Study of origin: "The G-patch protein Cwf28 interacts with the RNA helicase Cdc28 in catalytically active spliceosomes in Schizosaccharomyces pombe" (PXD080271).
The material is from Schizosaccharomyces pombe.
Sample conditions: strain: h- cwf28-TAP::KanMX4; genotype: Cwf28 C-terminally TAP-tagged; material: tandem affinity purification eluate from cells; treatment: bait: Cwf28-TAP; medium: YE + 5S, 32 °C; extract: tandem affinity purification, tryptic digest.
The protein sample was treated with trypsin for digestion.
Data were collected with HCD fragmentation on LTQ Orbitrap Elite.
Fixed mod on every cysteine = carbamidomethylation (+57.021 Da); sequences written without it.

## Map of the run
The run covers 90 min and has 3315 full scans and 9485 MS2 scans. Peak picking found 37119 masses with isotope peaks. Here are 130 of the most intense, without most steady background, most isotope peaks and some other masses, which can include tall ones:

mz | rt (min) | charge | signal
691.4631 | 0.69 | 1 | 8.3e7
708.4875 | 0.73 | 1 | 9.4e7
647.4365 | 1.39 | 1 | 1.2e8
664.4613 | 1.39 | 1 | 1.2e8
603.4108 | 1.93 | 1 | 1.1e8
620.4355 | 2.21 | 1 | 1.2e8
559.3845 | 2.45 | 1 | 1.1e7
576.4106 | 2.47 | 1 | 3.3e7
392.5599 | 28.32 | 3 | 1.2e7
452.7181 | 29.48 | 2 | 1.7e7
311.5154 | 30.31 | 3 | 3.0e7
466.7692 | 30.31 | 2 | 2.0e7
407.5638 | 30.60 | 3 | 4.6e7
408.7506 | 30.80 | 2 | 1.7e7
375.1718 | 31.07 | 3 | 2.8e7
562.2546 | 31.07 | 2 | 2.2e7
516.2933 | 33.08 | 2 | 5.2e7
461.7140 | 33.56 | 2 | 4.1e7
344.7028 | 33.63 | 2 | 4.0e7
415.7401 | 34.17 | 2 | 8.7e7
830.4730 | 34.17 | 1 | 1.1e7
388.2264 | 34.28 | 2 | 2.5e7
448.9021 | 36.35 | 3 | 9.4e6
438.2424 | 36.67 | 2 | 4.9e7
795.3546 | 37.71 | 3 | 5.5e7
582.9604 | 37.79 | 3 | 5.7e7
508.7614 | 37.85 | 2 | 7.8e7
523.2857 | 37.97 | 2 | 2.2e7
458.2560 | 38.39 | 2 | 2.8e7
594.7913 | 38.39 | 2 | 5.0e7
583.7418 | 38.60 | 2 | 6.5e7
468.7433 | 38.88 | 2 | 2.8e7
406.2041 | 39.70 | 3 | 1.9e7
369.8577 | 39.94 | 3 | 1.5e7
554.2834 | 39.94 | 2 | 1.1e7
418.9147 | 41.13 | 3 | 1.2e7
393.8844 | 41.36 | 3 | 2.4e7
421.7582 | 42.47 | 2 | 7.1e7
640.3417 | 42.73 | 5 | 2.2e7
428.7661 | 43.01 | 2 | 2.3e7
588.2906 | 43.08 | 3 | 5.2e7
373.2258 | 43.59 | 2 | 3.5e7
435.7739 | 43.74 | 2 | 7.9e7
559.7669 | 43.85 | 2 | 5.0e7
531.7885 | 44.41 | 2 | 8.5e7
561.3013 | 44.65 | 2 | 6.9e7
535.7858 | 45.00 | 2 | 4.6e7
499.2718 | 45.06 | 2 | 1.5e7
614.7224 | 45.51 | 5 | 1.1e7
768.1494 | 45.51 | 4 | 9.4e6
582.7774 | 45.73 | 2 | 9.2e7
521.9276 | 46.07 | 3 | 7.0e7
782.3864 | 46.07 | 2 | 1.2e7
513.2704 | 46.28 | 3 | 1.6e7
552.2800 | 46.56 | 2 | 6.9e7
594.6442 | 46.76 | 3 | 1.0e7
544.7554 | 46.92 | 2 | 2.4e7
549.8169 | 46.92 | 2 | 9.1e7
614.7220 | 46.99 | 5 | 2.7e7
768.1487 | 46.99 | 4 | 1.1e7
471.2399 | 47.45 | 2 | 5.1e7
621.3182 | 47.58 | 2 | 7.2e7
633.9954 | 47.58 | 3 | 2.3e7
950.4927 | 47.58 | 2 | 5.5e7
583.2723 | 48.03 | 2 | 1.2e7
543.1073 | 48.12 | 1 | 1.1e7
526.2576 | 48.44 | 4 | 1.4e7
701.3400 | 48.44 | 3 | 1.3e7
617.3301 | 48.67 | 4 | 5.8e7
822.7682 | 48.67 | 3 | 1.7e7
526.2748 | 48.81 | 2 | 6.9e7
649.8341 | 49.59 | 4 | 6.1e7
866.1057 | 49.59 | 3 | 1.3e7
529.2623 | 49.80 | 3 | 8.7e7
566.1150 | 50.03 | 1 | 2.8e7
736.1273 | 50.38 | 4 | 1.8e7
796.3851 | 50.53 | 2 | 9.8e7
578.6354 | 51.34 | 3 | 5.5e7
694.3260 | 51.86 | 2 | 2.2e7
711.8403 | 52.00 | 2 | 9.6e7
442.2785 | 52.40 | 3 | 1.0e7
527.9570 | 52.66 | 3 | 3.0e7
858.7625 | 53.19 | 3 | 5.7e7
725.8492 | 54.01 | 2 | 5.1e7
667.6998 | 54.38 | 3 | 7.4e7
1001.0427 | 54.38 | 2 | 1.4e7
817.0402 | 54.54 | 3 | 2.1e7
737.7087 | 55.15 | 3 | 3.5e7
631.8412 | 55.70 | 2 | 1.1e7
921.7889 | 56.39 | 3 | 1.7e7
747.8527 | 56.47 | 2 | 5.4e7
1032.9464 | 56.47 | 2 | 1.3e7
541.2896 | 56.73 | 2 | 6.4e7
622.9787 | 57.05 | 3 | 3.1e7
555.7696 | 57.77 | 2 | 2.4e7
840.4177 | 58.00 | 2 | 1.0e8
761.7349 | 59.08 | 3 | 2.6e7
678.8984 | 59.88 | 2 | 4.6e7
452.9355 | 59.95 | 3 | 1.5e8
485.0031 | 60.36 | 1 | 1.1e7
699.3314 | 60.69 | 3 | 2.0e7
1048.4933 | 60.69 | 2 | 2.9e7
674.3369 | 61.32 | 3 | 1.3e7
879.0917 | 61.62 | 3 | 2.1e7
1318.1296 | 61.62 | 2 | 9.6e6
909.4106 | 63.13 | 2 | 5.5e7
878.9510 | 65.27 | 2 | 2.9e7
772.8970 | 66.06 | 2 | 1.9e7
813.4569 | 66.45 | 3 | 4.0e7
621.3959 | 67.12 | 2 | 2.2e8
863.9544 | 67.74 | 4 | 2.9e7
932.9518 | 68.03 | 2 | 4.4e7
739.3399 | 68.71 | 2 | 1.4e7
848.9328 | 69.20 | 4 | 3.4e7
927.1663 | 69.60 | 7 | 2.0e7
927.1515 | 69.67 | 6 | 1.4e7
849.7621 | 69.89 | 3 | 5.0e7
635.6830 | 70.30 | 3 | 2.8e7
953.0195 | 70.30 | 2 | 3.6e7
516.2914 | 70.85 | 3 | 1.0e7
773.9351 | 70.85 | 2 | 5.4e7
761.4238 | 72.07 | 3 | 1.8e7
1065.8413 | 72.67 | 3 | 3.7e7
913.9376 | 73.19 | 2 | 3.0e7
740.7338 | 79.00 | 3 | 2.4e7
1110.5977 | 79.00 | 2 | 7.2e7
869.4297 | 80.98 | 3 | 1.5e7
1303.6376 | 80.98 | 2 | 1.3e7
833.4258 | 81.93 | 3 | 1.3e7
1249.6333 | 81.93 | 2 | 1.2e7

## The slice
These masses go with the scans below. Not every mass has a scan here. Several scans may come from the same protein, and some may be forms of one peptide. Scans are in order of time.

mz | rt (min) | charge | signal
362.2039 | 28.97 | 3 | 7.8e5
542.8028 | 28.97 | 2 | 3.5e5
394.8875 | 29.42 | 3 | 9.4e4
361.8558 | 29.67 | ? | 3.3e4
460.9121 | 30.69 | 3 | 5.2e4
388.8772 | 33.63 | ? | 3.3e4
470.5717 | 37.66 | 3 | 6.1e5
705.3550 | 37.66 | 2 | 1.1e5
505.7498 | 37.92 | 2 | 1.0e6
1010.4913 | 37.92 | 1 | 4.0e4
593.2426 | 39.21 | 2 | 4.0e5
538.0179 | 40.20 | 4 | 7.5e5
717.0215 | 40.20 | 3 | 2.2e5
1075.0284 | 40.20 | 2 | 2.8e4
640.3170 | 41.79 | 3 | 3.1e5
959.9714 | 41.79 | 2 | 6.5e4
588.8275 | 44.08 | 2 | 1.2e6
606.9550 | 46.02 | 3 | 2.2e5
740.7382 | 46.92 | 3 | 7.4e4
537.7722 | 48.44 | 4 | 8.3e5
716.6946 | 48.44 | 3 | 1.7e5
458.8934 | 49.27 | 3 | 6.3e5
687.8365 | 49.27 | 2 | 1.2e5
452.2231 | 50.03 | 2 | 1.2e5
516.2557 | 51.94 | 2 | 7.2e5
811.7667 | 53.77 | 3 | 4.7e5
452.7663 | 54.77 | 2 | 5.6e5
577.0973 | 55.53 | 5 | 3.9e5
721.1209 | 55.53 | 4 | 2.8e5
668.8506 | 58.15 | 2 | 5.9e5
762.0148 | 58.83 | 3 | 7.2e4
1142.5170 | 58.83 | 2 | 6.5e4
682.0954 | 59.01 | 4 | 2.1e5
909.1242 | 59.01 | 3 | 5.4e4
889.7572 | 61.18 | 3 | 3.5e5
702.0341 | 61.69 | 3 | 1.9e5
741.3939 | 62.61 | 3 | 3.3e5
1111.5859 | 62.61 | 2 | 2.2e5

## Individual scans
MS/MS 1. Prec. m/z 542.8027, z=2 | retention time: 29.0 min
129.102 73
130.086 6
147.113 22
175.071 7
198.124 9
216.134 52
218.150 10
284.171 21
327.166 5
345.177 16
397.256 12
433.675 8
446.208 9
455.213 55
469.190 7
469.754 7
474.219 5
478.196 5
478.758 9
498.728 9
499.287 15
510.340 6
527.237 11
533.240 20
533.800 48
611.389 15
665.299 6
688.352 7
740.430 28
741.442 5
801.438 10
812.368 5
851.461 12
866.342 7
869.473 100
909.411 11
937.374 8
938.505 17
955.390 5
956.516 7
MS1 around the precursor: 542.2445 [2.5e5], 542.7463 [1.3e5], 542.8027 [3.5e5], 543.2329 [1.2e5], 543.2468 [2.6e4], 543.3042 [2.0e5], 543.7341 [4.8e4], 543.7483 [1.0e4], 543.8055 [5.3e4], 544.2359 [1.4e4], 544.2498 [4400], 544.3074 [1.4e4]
Proposed sequence: SKEETILHK 0.99
Explained peaks: 869.47 is y7, 129.10 is y1-H2O, 216.13 is b2, 533.80 is prec-H2O++, 740.43 is y6, 147.11 is y1, 284.17 is y2, 345.18 is b3, 499.29 is y8++, 611.39 is y5, 397.26 is y3, 851.46 is y7-H2O, 801.44 is b7, 198.12 is b2-H2O, 469.75 is b8++, 688.35 is b6, 130.09 is y1-NH3, 510.34 is y4, 474.22 is b4, 327.17 is b3-H2O

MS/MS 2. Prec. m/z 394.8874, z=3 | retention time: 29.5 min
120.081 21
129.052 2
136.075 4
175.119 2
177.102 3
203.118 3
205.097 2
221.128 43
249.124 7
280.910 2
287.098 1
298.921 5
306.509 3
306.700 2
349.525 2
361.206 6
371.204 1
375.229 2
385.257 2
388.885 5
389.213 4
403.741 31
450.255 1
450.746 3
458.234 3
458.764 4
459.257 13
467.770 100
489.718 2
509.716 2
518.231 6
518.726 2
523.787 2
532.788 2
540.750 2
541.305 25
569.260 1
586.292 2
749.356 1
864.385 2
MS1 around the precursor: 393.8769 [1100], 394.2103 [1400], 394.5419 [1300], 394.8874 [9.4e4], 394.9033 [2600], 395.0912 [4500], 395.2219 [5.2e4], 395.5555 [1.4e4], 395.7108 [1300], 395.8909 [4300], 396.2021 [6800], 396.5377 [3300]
Proposed sequence: TFQGHARPIR 0.99
Explained peaks: 467.77 is y8++, 221.13 is a2, 403.74 is y7++, 541.31 is y9++, 120.08 is imm(F), 459.26 is y8-NH3++, 249.12 is b2, 361.21 is y9+++, 388.89 is prec-H2O+++, 389.21 is prec-NH3+++, 175.12 is y1, 375.23 is y6++, 532.79 is y9-NH3++, 306.70 is y5++, 385.26 is y3

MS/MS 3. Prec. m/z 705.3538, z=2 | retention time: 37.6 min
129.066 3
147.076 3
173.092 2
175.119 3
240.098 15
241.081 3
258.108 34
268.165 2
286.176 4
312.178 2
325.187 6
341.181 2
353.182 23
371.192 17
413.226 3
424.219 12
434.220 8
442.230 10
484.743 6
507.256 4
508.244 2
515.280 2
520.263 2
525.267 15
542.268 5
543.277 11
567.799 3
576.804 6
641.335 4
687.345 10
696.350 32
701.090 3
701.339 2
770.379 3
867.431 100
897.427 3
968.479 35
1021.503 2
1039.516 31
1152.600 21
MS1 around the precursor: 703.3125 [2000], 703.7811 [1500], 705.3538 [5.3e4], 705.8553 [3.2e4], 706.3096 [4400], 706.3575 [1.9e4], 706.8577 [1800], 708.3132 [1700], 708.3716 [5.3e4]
Proposed sequence: EQLATPEVETHR 0.99
Explained peaks: 867.43 is y7, 968.48 is y8, 258.11 is b2, 696.35 is prec-H2O++, 1039.52 is y9, 353.18 is b3-H2O, 1152.60 is y10, 371.19 is b3, 240.10 is b2-H2O, 525.27 is b5-H2O, 424.22 is b4-H2O, 543.28 is b5, 442.23 is b4, 434.22 is y7++, 576.80 is y10++, 484.74 is y8++, 542.27 is y4, 641.34 is y5, 286.18 is int(LAT), 413.23 is y3, 567.80 is y10-H2O++, 241.08 is b2-NH3, 175.12 is y1, 770.38 is y6, 520.26 is y9++, 515.28 is a5, 312.18 is y2, 268.17 is int(LAT-H2O), 173.09 is int(AT), 1021.50 is y9-H2O

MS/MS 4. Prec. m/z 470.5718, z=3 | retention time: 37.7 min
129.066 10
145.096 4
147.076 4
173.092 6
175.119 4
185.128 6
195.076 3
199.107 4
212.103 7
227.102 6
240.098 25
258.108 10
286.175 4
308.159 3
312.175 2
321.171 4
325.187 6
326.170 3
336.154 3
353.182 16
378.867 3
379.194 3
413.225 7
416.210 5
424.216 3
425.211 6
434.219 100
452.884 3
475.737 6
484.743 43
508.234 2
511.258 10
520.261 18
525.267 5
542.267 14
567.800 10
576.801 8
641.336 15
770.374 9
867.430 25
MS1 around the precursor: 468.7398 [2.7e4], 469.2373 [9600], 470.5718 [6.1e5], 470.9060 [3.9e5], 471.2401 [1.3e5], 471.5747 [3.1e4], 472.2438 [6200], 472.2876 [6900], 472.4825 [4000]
The same neutral mass as scan 3, at another charge and at about the same time. Shared peaks include scan 3's y4, y5, y6, y7, y7++, y8++, y9++ and y10++.
Proposed sequence: EQLATPEVETHR 0.99
Explained peaks: 434.22 is y7++, 484.74 is y8++, 867.43 is y7, 240.10 is b2-H2O, 520.26 is y9++, 353.18 is b3-H2O, 641.34 is y5, 542.27 is y4, 567.80 is y10-H2O++, 258.11 is b2, 511.26 is y9-H2O++, 770.37 is y6, 576.80 is y10++, 413.23 is y3, 475.74 is y8-H2O++, 173.09 is int(AT), 227.10 is int(PE), 185.13 is int(LA), 525.27 is b5-H2O, 145.10 is int(AT-CO), 321.17 is y5++, 175.12 is y1, 199.11 is int(TP), 286.18 is int(LAT), 308.16 is int(PEV-H2O), 424.22 is b4-H2O, 326.17 is int(PEV), 312.18 is y2

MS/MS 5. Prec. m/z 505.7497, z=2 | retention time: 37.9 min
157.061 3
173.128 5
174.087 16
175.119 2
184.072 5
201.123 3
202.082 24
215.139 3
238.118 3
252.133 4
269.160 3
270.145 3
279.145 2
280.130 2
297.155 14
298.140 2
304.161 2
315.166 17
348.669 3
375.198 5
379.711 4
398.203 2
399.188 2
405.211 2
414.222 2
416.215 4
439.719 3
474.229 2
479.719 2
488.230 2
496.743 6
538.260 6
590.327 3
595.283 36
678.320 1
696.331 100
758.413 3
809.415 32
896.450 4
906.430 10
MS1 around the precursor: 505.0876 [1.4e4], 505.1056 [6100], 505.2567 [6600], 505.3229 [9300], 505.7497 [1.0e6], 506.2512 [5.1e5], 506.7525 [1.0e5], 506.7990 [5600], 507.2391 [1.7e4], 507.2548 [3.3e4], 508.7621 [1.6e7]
Proposed sequence: NSITGYAER 0.99
Explained peaks: 696.33 is y6, 595.28 is y5, 809.42 is y7, 202.08 is b2, 315.17 is b3, 174.09 is a2, 297.16 is b3-H2O, 496.74 is prec-H2O++, 538.26 is y4, 173.13 is int(SI-CO), 184.07 is b2-H2O, 375.20 is y3, 896.45 is y8, 416.22 is b4, 348.67 is y6++, 215.14 is int(IT), 201.12 is int(SI), 439.72 is y8-H2O++, 175.12 is y1, 399.19 is b4-NH3, 405.21 is y7++, 398.20 is b4-H2O, 304.16 is y2, 678.32 is y6-H2O

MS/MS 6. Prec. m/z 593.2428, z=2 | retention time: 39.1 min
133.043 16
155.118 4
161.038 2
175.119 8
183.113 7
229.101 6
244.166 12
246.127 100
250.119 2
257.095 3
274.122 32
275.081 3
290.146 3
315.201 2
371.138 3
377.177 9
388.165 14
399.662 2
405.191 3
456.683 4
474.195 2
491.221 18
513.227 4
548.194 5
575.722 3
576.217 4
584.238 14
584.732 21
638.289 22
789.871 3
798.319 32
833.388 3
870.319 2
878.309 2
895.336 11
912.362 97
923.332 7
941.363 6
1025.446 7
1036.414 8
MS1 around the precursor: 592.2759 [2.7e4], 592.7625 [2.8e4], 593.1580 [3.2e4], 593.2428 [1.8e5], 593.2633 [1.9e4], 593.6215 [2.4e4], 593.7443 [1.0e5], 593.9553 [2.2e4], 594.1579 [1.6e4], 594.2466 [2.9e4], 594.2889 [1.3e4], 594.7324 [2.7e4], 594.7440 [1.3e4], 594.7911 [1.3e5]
Proposed sequence: CLNCFNSDR 0.99
Explained peaks: 246.13 is a2, 912.36 is y7, 274.12 is b2, 798.32 is y6, 638.29 is y5, 584.73 is prec-NH3++, 491.22 is y4, 133.04 is a1, 584.24 is prec-H2O++, 388.17 is b3, 895.34 is y7-NH3, 377.18 is y3, 175.12 is y1, 1025.45 is y8, 548.19 is b4, 456.68 is y7++, 513.23 is y8++, 275.08 is int(NC), 290.15 is y2, 371.14 is b3-NH3, 399.66 is y6++, 474.20 is y4-NH3

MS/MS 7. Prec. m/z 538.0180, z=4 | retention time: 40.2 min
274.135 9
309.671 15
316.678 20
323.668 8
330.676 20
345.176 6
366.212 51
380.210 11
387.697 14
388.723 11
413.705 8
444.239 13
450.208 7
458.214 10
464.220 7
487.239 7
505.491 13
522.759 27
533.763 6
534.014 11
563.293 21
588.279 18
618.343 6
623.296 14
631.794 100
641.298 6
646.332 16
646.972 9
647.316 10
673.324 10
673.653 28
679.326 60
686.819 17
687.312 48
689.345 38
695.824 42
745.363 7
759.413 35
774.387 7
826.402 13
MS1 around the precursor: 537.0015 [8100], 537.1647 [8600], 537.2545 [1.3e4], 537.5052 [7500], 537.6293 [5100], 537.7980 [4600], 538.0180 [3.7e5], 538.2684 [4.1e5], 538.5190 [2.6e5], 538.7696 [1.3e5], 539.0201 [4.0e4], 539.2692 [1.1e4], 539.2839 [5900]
Proposed sequence: LPAHSGPVQSMAFHPQETSK 0.99
Explained peaks: 631.79 is y11++, 679.33 is y19+++, 687.31 is y12-NH3++, 695.82 is y12++, 689.35 is y6, 759.41 is b8, 522.76 is y9++, 563.29 is b6, 330.68 is b7++, 588.28 is y10++, 686.82 is y12-H2O++, 623.30 is y17+++, 444.24 is b9++, 826.40 is y7, 380.21 is b8++, 534.01 is prec-NH3++++ 13C, 646.97 is y18+++, 413.71 is y7++, 487.24 is y8++, 464.22 is y12+++, 745.36 is y13++, 450.21 is int(PAHSG), 533.76 is prec-NH3++++, 345.18 is y6++

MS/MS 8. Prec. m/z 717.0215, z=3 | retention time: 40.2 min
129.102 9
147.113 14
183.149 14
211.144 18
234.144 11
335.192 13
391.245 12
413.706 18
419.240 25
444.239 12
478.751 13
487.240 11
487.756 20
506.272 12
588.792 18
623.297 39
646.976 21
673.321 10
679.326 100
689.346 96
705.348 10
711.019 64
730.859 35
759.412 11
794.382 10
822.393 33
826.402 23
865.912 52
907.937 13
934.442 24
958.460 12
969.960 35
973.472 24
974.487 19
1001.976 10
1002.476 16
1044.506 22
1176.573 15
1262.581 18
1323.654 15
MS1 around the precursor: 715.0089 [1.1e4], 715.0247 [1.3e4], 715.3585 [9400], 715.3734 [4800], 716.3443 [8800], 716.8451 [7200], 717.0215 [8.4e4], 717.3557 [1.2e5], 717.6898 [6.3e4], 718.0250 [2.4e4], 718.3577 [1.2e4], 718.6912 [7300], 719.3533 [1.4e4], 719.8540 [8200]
The same neutral mass as scan 7, in a different charge state and at about the same time. The peaks in common include scan 7's b9++, y6, y7, y7++, y8++, y17+++, y18+++ and y19+++.
Proposed sequence: LPAHSGPVQSMAFHPQETSK 0.98
Explained peaks: 679.33 is y19+++, 689.35 is y6, 711.02 is prec-H2O+++, 865.91 is y16++, 623.30 is y17+++, 730.86 is b14++, 969.96 is y18++, 822.39 is y15++, 419.24 is b4, 934.44 is y17++, 973.47 is y8, 826.40 is y7, 1044.51 is y9, 646.98 is y18+++, 487.76 is b10++, 211.14 is b2, 588.79 is b12++, 1262.58 is y11, 413.71 is y7++, 1002.48 is b19++ 13C, 1323.65 is b13, 1176.57 is b12, 147.11 is y1, 183.15 is a2, 478.75 is b10-H2O++, 907.94 is b17++, 335.19 is y3, 958.46 is b18++, 444.24 is b9++, 391.25 is a4, 506.27 is b5, 759.41 is b8, 234.14 is y2, 487.24 is y8++, 1001.98 is b19++, 129.10 is y1-H2O

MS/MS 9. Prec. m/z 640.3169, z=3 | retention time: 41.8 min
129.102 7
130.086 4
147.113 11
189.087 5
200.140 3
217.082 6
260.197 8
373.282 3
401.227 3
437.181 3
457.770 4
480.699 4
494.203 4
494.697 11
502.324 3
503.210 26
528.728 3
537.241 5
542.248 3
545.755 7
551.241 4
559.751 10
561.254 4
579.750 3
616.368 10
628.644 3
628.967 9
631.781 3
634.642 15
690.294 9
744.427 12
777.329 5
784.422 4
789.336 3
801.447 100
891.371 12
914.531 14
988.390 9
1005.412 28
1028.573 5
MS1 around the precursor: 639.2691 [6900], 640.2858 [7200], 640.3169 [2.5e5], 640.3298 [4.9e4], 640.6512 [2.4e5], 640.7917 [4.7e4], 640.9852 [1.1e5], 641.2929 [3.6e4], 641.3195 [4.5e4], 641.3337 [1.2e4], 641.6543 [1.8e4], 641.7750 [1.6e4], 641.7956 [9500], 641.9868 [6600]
Proposed sequence: SEKDTESNNLGQNELLK 0.99
Explained peaks: 801.45 is y7, 1005.41 is b9, 503.21 is b9++, 634.64 is prec-NH3+++, 914.53 is y8, 744.43 is y6, 891.37 is b8, 147.11 is y1, 494.70 is b9-NH3++, 559.75 is b10++, 616.37 is y5, 988.39 is b9-NH3, 690.29 is b6, 260.20 is y2, 129.10 is y1-H2O, 217.08 is b2, 189.09 is a2, 1028.57 is y9, 777.33 is b7, 457.77 is y8++, 561.25 is b5, 494.20 is b9-H2O++, 784.42 is y7-NH3, 551.24 is b10-NH3++, 130.09 is y1-NH3, 401.23 is y7++, 502.32 is y4, 437.18 is b8-H2O++, 373.28 is y3, 579.75 is b11-NH3++

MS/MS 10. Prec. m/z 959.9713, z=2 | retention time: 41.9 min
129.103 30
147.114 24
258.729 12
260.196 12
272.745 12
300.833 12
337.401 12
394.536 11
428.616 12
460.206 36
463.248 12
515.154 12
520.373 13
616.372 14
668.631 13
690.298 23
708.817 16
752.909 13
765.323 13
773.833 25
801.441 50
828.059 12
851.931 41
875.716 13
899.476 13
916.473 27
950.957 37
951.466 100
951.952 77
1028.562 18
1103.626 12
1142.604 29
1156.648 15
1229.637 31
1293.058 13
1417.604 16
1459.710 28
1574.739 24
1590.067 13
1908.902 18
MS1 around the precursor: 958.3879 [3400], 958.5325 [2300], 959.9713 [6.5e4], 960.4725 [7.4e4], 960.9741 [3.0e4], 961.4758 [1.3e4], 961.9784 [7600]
Same neutral mass as scan 9, in a different charge state and at about the same time. Recurring here: scan 9's b6, y1, y2, y5, y7 and y9.
Proposed sequence: SEKDTESNNLGQNELLK 0.99
Explained peaks: 951.47 is prec-NH3++, 801.44 is y7, 851.93 is y15++, 950.96 is prec-H2O++, 460.21 is b4, 1229.64 is y11, 129.10 is y1-H2O, 1142.60 is y10, 1459.71 is y13, 916.47 is y16++, 773.83 is b14++, 1574.74 is y14, 147.11 is y1, 690.30 is b6, 1028.56 is y9, 1417.60 is b13, 616.37 is y5, 765.32 is b14-NH3++, 260.20 is y2

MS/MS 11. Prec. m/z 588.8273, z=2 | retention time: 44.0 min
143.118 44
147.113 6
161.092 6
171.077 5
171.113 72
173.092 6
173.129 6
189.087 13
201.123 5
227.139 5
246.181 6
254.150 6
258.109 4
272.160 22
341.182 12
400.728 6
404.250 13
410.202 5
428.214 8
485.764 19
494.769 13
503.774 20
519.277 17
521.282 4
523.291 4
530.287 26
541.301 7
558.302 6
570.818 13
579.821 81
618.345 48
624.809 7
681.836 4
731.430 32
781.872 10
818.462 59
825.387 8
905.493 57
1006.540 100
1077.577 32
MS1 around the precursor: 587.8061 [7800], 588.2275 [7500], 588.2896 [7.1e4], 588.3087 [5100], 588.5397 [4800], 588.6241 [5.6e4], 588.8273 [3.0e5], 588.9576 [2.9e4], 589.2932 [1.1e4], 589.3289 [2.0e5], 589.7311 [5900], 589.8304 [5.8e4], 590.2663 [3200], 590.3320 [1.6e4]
Proposed sequence: VATSSIVDGSIK 0.99
Explained peaks: 1006.54 is y10, 579.82 is prec-H2O++, 171.11 is b2, 818.46 is y8, 905.49 is y9, 618.35 is y6, 143.12 is a2, 731.43 is y7, 1077.58 is y11, 530.29 is y11-H2O++, 272.16 is b3, 503.77 is y10++, 519.28 is y5, 404.25 is y4, 189.09 is int(TS), 494.77 is y10-H2O++, 341.18 is b4-H2O, 428.21 is b5-H2O, 541.30 is b6-H2O, 161.09 is int(TS-CO), 173.09 is int(AT), 173.13 is int(SI-CO), 254.15 is b3-H2O, 147.11 is y1, 400.73 is y8-H2O++, 201.12 is int(SI), 171.08 is int(TS-H2O)

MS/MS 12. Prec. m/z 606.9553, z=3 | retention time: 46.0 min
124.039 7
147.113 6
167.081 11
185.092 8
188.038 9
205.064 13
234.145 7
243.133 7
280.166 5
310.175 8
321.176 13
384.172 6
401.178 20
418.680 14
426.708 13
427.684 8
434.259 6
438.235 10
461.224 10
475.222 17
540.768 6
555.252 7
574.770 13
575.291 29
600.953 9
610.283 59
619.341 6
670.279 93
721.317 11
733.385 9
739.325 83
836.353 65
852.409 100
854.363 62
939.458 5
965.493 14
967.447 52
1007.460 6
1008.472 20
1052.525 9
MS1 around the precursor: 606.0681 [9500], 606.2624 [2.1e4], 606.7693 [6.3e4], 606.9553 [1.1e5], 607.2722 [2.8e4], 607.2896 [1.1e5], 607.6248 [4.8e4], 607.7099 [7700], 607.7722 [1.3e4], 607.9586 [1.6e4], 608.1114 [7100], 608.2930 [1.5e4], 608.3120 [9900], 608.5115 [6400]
Proposed sequence: REDPGDPSILEGDGAYK 0.99
Explained peaks: 852.41 is y8, 670.28 is b6, 739.33 is y7, 836.35 is b8-H2O, 854.36 is b8, 610.28 is y6, 967.45 is b9, 575.29 is y11++, 401.18 is b3, 475.22 is b9-H2O++, 965.49 is y9, 418.68 is b8-H2O++, 426.71 is y8++, 167.08 is int(PS-H2O), 721.32 is y7-H2O, 438.24 is y4, 1052.53 is y10, 600.95 is prec-H2O+++, 310.18 is y2, 427.68 is b8++, 185.09 is int(PS), 555.25 is b5, 243.13 is int(LE), 384.17 is b7++, 147.11 is y1, 540.77 is b10++, 939.46 is a9

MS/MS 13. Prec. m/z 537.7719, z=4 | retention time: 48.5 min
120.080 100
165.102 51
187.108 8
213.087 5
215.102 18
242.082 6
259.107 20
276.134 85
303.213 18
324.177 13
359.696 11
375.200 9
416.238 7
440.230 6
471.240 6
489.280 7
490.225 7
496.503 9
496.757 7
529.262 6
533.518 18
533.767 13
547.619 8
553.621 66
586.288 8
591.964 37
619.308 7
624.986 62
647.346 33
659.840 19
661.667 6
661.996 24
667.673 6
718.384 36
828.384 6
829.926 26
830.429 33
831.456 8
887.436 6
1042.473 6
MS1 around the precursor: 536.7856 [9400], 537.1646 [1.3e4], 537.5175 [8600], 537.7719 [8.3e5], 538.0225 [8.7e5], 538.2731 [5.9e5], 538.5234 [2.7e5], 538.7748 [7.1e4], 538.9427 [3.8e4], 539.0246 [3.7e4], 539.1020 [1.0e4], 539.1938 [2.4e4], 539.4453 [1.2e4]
Proposed sequence: FQVDPDKPNEFLAGTADKR 0.99
Explained peaks: 120.08 is imm(F), 276.13 is b2, 553.62 is y15+++, 624.99 is y17+++, 591.96 is y16+++, 718.38 is y7, 830.43 is y15++ 13C, 647.35 is y6, 829.93 is y15++, 259.11 is b2-NH3, 659.84 is y12++, 533.52 is prec-NH3++++, 215.10 is int(VD), 303.21 is y2, 324.18 is y6++, 533.77 is prec-NH3++++ 13C, 359.70 is y7++, 375.20 is b3, 187.11 is int(VD-CO), 489.28 is y4, 490.23 is b4, 416.24 is y8++, 887.44 is y16++, 440.23 is y12+++, 667.67 is y18+++, 213.09 is int(DP)

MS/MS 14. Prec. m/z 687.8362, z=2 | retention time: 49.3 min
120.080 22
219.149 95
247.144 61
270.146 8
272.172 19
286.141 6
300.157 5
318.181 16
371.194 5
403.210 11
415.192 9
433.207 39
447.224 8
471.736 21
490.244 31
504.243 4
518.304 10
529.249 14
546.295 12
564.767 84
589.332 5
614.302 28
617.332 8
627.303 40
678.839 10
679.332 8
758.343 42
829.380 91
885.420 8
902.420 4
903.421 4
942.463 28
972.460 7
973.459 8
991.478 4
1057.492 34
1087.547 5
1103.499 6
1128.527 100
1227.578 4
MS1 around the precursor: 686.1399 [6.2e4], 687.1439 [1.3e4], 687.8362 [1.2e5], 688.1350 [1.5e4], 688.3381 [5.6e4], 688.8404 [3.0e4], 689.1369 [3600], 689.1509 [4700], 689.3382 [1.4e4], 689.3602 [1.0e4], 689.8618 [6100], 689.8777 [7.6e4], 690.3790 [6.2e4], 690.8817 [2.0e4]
Proposed sequence: FVADIAMHSMPR 0.99
Explained peaks: 1128.53 is y10, 219.15 is a2, 829.38 is y7, 564.77 is y10++, 247.14 is b2, 758.34 is y6, 627.30 is y5, 433.21 is b4, 1057.49 is y9, 490.24 is y4, 614.30 is y11++, 942.46 is y8, 120.08 is imm(F), 471.74 is y8++, 272.17 is y2, 318.18 is b3, 529.25 is y9++, 546.30 is b5, 403.21 is y3, 415.19 is y7++, 885.42 is b8, 973.46 is b9 13C, 617.33 is b6, 972.46 is b9, 286.14 is int(VAD), 1103.50 is b10, 589.33 is a6, 300.16 is int(ADI), 371.19 is int(ADIA)

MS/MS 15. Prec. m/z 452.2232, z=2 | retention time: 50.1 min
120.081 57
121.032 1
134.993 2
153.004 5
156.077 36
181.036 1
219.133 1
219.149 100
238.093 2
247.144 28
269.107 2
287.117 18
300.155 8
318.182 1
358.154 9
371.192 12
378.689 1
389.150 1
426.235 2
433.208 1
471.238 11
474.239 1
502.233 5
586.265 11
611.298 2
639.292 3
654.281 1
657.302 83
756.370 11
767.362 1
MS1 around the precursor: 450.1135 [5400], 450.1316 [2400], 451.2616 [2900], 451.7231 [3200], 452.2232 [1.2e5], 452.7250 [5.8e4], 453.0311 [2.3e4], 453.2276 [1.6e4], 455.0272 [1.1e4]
Against scan 14, this peptide measures about 471.23 Da lighter. Shared peaks include scan 14's b2, b3 and b4. Shifted by that mass: scan 14's y5 to 156.08 (y1 here), y6 to 287.12 (y2 here), y7 to 358.15 (y3 here), y8 to 471.24 (y4 here), y9 to 586.27 (y5 here).
Proposed sequence: FVADIAMH 0.99
Explained peaks: 219.15 is a2, 657.30 is y6, 120.08 is imm(F), 156.08 is y1, 247.14 is b2, 287.12 is y2, 371.19 is int(ADIA), 756.37 is y7, 471.24 is y4, 586.27 is y5, 358.15 is y3, 300.16 is int(ADI), 639.29 is y6-H2O, 269.11 is y2-H2O, 433.21 is b4, 318.18 is b3, 378.69 is y7++

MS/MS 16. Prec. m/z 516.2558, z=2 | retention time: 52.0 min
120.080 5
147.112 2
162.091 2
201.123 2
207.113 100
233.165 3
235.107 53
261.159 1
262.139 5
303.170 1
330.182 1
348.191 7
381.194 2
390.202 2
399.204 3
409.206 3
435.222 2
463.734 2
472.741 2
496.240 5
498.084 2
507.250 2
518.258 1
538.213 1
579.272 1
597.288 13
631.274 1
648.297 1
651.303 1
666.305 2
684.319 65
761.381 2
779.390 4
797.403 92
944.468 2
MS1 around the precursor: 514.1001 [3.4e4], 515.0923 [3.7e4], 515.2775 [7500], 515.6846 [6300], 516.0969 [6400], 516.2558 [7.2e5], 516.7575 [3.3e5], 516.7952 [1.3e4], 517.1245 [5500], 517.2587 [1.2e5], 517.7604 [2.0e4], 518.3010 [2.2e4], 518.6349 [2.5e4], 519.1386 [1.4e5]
Proposed sequence: SFLSTSFDK 0.99
Explained peaks: 207.11 is a2, 797.40 is y7, 684.32 is y6, 235.11 is b2, 597.29 is y5, 348.19 is b3, 120.08 is imm(F), 496.24 is y4, 262.14 is y2, 779.39 is y7-H2O, 399.20 is y7++, 233.17 is int(FL-CO), 409.21 is y3, 201.12 is int(LS), 944.47 is y8, 435.22 is b4, 666.31 is y6-H2O, 507.25 is prec-H2O++, 147.11 is y1, 463.73 is y8-H2O++, 390.20 is y7-H2O++, 472.74 is y8++, 261.16 is int(FL), 518.26 is b5-H2O, 579.27 is y5-H2O, 330.18 is b3-H2O

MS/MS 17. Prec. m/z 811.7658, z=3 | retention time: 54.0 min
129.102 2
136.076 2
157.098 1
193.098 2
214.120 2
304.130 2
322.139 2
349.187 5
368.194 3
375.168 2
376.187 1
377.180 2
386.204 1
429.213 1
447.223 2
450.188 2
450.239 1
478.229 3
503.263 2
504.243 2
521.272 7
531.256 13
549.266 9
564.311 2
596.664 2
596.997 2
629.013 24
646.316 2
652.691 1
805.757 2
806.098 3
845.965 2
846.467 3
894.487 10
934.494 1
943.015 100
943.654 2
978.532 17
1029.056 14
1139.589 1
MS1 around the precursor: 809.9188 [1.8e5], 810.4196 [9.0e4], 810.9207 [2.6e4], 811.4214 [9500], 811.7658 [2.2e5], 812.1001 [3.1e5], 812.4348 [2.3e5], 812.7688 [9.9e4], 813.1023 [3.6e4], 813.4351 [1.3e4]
Proposed sequence: MSTKTPINSPKLSSAGPYNQAIK 0.60; or something else 0.40
Explained peaks: 943.02 is y18++, 531.26 is b5-H2O, 894.49 is y17++, 549.27 is b5, 521.27 is a5, 806.10 is prec-NH3+++, 136.08 is imm(Y), 805.76 is prec-H2O+++, 129.10 is y1-H2O, 375.17 is int(PYN), 646.32 is b6, 934.49 is y18-NH3++

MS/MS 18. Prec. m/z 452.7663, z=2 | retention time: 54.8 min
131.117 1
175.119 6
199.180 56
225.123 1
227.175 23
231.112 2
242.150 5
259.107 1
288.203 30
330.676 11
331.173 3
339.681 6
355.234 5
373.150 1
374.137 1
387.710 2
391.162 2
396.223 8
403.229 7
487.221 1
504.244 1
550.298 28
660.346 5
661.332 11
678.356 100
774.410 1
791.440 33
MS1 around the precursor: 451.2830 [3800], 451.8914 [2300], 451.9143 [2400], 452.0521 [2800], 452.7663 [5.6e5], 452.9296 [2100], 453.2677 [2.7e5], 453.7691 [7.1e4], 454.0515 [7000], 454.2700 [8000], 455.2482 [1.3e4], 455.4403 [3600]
Proposed sequence: ILQFDIR 0.99
Explained peaks: 678.36 is y5, 199.18 is a2, 791.44 is y6, 288.20 is y2, 550.30 is y4, 227.18 is b2, 330.68 is y5-H2O++, 661.33 is y5-NH3, 396.22 is y6++, 403.23 is y3, 175.12 is y1, 339.68 is y5++, 355.23 is b3, 242.15 is int(LQ), 660.35 is y5-H2O, 387.71 is y6-NH3++, 391.16 is int(QFD), 774.41 is y6-NH3, 504.24 is int(LQFD)

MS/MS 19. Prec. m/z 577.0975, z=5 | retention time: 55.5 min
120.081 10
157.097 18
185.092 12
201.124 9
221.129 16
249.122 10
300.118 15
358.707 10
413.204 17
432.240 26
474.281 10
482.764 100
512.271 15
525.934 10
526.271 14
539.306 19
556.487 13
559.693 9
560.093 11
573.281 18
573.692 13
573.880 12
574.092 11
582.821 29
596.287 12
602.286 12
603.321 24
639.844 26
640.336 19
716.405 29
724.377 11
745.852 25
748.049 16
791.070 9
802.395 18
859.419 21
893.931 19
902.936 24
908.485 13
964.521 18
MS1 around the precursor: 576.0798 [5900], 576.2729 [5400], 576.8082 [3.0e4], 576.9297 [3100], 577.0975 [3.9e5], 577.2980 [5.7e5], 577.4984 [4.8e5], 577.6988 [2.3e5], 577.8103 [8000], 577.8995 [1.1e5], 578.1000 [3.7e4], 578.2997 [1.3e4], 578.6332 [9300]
Proposed sequence: SPDIVQAYDHHLGGINSITFLENGKR 0.99
Explained peaks: 482.76 is y8++, 582.82 is y10++, 716.41 is y6, 432.24 is y7++, 639.84 is y11++, 745.85 is b14++, 603.32 is y5, 902.94 is b17++, 859.42 is b16++, 539.31 is y9++, 640.34 is b6, 893.93 is b17-H2O++, 157.10 is a2, 964.52 is y8, 573.28 is b16+++, 802.40 is b15++, 413.20 is b4, 221.13 is int(TF-CO), 748.05 is y20+++, 512.27 is b5, 300.12 is b3, 573.69 is prec-NH3^5, 185.09 is b2, 602.29 is b17+++, 724.38 is y19+++, 358.71 is y6++, 120.08 is imm(F), 474.28 is y4, 249.12 is int(TF), 559.69 is y25^5, 201.12 is int(SI)

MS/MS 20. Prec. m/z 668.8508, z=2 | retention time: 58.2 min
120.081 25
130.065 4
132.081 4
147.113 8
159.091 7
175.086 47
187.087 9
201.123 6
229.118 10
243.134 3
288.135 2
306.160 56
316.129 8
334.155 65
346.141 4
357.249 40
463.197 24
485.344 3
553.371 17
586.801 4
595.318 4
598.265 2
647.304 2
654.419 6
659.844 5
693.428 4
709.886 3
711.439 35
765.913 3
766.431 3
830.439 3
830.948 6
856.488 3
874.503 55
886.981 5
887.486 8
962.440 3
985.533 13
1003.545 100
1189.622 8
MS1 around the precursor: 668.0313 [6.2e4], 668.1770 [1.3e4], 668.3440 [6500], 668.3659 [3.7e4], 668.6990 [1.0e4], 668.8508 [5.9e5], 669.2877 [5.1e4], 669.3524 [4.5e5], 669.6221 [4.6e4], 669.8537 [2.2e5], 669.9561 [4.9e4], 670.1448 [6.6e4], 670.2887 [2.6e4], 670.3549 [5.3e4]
Proposed sequence: FWEYGTPVPIK 0.99
Explained peaks: 1003.55 is y9, 334.16 is b2, 306.16 is a2, 874.50 is y8, 357.25 is y3, 711.44 is y7, 120.08 is imm(F), 463.20 is b3, 553.37 is y5, 985.53 is y9-H2O, 147.11 is y1, 316.13 is int(WE), 1189.62 is y10, 159.09 is imm(W), 654.42 is y6, 659.84 is prec-H2O++, 595.32 is y10++, 586.80 is y10-NH3++, 693.43 is y7-H2O, 856.49 is y8-H2O, 962.44 is b8-H2O, 288.14 is int(WE-CO)

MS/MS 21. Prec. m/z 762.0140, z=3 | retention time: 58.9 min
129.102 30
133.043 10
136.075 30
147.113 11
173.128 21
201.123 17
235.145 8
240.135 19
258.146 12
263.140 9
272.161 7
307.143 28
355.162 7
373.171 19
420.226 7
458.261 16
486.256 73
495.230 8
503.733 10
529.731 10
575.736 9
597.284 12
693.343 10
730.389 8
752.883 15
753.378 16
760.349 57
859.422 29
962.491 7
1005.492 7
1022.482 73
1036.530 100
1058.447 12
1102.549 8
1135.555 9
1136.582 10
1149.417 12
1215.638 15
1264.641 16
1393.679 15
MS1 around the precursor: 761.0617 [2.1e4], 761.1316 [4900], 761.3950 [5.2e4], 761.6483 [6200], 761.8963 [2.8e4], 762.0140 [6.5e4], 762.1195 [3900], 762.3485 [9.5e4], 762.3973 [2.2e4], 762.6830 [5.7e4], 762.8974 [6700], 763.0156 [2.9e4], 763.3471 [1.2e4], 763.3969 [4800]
Proposed sequence: SIACQSLDNCIYVYSAYEK 0.90
Explained peaks: 1022.48 is y8, 760.35 is y6, 136.08 is imm(Y), 129.10 is y1-H2O, 859.42 is y7, 173.13 is a2, 201.12 is b2, 597.28 is y5, 258.15 is y2-H2O, 147.11 is y1, 133.04 is imm(C(cam)), 1135.56 is y9, 272.16 is b3

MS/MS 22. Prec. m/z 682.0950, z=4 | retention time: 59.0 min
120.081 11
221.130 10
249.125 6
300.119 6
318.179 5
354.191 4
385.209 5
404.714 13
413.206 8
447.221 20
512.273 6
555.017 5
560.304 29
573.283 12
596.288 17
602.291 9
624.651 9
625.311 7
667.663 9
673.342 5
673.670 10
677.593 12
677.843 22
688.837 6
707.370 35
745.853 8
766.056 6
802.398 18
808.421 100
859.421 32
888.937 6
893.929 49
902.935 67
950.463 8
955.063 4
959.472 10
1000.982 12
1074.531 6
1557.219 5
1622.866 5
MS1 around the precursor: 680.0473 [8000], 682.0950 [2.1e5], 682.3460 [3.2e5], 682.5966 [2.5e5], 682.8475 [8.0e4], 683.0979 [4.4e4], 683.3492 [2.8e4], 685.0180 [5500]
Relative to scan 19, this peptide measures about 156.10 Da lighter. Shared peaks include scan 19's b4, b5, b14++, b15++, b16++, b16+++, b17++ and b17+++. Shifted by that mass, divided by the ion's charge: scan 19's y4 to 318.18 (y3 here), y5 to 447.22 (y4 here), y6 to 560.30 (y5 here), y7++ to 354.19 (y6++ here), y8 to 808.42 (y7 here).
Proposed sequence: SPDIVQAYDHHLGGINSITFLENGK 0.99
Explained peaks: 808.42 is y7, 902.94 is b17++, 893.93 is b17-H2O++, 707.37 is y6, 859.42 is b16++, 560.30 is y5, 677.84 is prec-NH3++++, 447.22 is y4, 802.40 is b15++, 404.71 is y7++, 573.28 is b16+++, 677.59 is prec-H2O++++, 120.08 is imm(F), 673.67 is b19+++, 221.13 is int(TF-CO), 959.47 is b18++, 602.29 is b17+++, 413.21 is b4, 950.46 is b18-H2O++, 745.85 is b14++, 249.13 is int(TF), 300.12 is b3, 1074.53 is b20-H2O++, 688.84 is b12++, 512.27 is b5, 385.21 is a4, 318.18 is y3, 354.19 is y6++

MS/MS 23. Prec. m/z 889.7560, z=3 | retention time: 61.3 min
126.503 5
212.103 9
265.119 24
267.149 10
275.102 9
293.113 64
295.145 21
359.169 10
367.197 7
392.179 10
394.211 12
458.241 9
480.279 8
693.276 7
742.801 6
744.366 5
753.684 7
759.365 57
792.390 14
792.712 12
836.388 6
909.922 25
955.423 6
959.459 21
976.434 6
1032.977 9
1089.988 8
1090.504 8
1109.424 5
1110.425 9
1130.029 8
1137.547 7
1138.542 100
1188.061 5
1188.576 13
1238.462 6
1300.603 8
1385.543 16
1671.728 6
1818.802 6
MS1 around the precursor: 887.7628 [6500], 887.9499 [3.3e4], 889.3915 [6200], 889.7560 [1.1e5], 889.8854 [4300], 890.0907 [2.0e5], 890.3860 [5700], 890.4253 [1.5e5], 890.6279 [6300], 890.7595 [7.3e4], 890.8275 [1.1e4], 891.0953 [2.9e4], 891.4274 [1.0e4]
Proposed sequence: EYVPNFVFNQEYYANTHAIYGK 0.90
Explained peaks: 1138.54 is y19++, 293.11 is b2, 759.37 is y19+++, 909.92 is y15++, 265.12 is a2, 959.46 is y16++, 394.21 is int(FVF), 392.18 is b3, 359.17 is int(PNF), 212.10 is int(PN), 458.24 is int(VPNF), 1032.98 is y17++, 275.10 is b2-H2O, 480.28 is y4, 1130.03 is y19-NH3++, 1137.55 is y10, 367.20 is y3, 836.39 is y14++, 1188.06 is y20++

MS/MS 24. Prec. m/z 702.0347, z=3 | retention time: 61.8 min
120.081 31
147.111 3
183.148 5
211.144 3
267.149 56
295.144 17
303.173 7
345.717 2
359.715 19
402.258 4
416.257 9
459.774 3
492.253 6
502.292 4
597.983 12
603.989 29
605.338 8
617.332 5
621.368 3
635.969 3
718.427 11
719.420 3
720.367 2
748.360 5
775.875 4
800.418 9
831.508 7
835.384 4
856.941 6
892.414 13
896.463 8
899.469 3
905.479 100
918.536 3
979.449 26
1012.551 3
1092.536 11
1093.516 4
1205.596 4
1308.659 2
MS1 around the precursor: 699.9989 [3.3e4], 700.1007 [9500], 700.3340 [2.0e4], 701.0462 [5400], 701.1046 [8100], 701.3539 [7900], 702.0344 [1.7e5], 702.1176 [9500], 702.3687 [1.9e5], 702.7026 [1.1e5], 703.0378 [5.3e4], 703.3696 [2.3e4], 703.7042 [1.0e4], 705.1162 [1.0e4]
Proposed sequence: FFPISGHLLLSGSMDNQIK 0.99
Explained peaks: 905.48 is y17++, 267.15 is a2, 120.08 is imm(F), 603.99 is y17+++, 979.45 is y9, 295.14 is b2, 892.41 is y8, 1092.54 is y10, 800.42 is y15++, 605.34 is int(PISGHL), 896.46 is y17-H2O++, 856.94 is y16++, 492.25 is int(PISGH), 617.33 is y5, 183.15 is int(PI-CO), 748.36 is y6, 835.38 is y7, 502.29 is y4, 1205.60 is y11, 211.14 is int(PI), 147.11 is y1, 899.47 is b8, 1012.55 is b9

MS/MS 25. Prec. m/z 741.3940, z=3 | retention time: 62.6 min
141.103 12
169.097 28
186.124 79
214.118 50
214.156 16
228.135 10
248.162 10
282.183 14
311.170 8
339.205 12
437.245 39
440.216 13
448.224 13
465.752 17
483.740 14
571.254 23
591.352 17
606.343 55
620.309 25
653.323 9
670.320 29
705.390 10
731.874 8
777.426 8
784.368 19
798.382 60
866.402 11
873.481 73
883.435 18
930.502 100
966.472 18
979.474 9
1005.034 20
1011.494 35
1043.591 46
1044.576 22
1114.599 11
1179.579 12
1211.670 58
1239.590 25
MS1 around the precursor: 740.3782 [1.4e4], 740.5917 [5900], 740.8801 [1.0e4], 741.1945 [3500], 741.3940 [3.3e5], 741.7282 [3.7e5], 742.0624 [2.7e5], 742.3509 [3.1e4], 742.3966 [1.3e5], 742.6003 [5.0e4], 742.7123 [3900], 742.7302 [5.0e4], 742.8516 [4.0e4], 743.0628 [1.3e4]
Proposed sequence: NVPVNEMVQPALGPANPFVTK 0.99
Explained peaks: 930.50 is y9, 186.12 is a2, 873.48 is y8, 1211.67 is y12, 606.34 is y12++, 214.12 is b2, 1043.59 is y10, 437.25 is y8++, 1011.49 is b9, 670.32 is int(PVNEMV), 169.10 is int(PA), 571.25 is int(PVNEM), 1005.03 is y19++, 784.37 is b7, 883.44 is b8, 465.75 is y9++, 591.35 is y5, 282.18 is int(PAL), 440.22 is int(PVNE), 141.10 is int(PA-CO), 339.21 is int(PALG), 1179.58 is b11, 866.40 is b8-NH3, 248.16 is y2, 228.14 is int(VQ), 705.39 is y6, 653.32 is b6, 311.17 is b3

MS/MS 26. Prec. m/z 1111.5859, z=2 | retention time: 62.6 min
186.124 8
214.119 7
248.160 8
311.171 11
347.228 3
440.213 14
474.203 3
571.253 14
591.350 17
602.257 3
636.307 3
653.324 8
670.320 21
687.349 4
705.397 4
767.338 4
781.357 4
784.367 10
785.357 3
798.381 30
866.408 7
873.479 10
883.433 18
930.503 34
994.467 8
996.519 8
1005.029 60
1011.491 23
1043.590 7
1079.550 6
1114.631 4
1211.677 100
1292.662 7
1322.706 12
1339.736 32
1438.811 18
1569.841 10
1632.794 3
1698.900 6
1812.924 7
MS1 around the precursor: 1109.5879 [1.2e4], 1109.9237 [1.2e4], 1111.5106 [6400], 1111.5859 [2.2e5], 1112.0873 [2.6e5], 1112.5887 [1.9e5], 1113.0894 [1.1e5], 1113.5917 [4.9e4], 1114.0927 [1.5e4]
The same neutral mass as scan 25, in a different charge state and at about the same time. The peaks in common include that scan's y2, y5, y6, y8, y9, y10, y12 and y19++.
Proposed sequence: NVPVNEMVQPALGPANPFVTK 0.99
Explained peaks: 1211.68 is y12, 1005.03 is y19++, 930.50 is y9, 1339.74 is y13, 1011.49 is b9, 670.32 is int(PVNEMV), 883.43 is b8, 1438.81 is y14, 591.35 is y5, 571.25 is int(PVNEM), 440.21 is int(PVNE), 1322.71 is y13-NH3, 311.17 is b3, 784.37 is b7, 1569.84 is y15, 873.48 is y8, 248.16 is y2, 653.32 is b6, 994.47 is b9-NH3, 996.52 is y19-NH3++, 186.12 is a2, 1043.59 is y10, 214.12 is b2, 1292.66 is b12, 866.41 is b8-NH3, 1812.92 is y17, 1698.90 is y16, 767.34 is b7-NH3, 705.40 is y6, 1114.63 is y11, 347.23 is y3, 474.20 is int(VNEM)

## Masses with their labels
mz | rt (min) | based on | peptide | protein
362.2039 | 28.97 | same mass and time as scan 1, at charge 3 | SKEETILHK | prp17
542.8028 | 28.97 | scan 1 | SKEETILHK | prp17
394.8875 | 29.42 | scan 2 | TFQGHARPIR | prp17
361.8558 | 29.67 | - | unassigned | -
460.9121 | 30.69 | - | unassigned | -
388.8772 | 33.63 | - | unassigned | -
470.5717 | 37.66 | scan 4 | EQLATPEVETHR | prp17
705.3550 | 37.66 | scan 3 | EQLATPEVETHR | prp17
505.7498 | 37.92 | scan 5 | NSITGYAER | prp17
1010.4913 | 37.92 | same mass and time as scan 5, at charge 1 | NSITGYAER | prp17
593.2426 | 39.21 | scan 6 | CLNCFNSDR | prp17
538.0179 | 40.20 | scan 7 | LPAHSGPVQSMAFHPQETSK | prp17
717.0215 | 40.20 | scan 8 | LPAHSGPVQSMAFHPQETSK | prp17
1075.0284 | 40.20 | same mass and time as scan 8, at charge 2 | LPAHSGPVQSMAFHPQETSK | prp17
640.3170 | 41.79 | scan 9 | SEKDTESNNLGQNELLK | prp17
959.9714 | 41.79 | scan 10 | SEKDTESNNLGQNELLK | prp17
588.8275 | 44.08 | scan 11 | VATSSIVDGSIK | prp17
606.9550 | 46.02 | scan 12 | REDPGDPSILEGDGAYK | prp17
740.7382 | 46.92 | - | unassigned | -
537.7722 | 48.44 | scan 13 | FQVDPDKPNEFLAGTADKR | prp17
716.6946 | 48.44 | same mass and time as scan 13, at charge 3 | FQVDPDKPNEFLAGTADKR | prp17
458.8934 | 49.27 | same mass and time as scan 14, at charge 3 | FVADIAMHSMPR | prp17
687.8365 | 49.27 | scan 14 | FVADIAMHSMPR | prp17
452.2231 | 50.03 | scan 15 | FVADIAMH | prp17
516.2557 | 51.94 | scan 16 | SFLSTSFDK | prp17
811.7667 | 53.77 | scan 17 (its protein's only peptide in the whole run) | MSTKTPINSPKLSSAGPYNQAIK (uncertain) | mmf1, if the peptide is right (rests on one peptide)
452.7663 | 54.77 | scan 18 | ILQFDIR | prp17
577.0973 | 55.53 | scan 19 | SPDIVQAYDHHLGGINSITFLENGKR | prp17
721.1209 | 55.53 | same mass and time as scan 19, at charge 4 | SPDIVQAYDHHLGGINSITFLENGKR | prp17
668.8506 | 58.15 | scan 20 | FWEYGTPVPIK | prp17
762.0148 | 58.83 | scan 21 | SIACQSLDNCIYVYSAYEK | prp17
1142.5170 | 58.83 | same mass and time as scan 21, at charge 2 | SIACQSLDNCIYVYSAYEK | prp17
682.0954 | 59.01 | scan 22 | SPDIVQAYDHHLGGINSITFLENGK | prp17
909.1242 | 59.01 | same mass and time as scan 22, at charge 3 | SPDIVQAYDHHLGGINSITFLENGK | prp17
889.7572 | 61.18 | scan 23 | EYVPNFVFNQEYYANTHAIYGK | prp17
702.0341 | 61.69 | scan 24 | FFPISGHLLLSGSMDNQIK | prp17
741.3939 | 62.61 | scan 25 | NVPVNEMVQPALGPANPFVTK | prp17
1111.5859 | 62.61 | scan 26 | NVPVNEMVQPALGPANPFVTK | prp17

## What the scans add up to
- Scans 1, 2, 3, 4, 5, 6, 7, 8, 9, 10, 11, 12, 13, 14, 15, 16, 18, 19, 20, 21, 22, 23, 24, 25 and 26: 21 peptides of Pre-mRNA-processing factor 17 (prp17, O43071). These scans cover residues 56-76, 83-113, 138-154, 184-221, 274-292, 305-314, 324-332, 344-352, 359-410, 422-444, 453-471 and 524-555 of its 558 residues.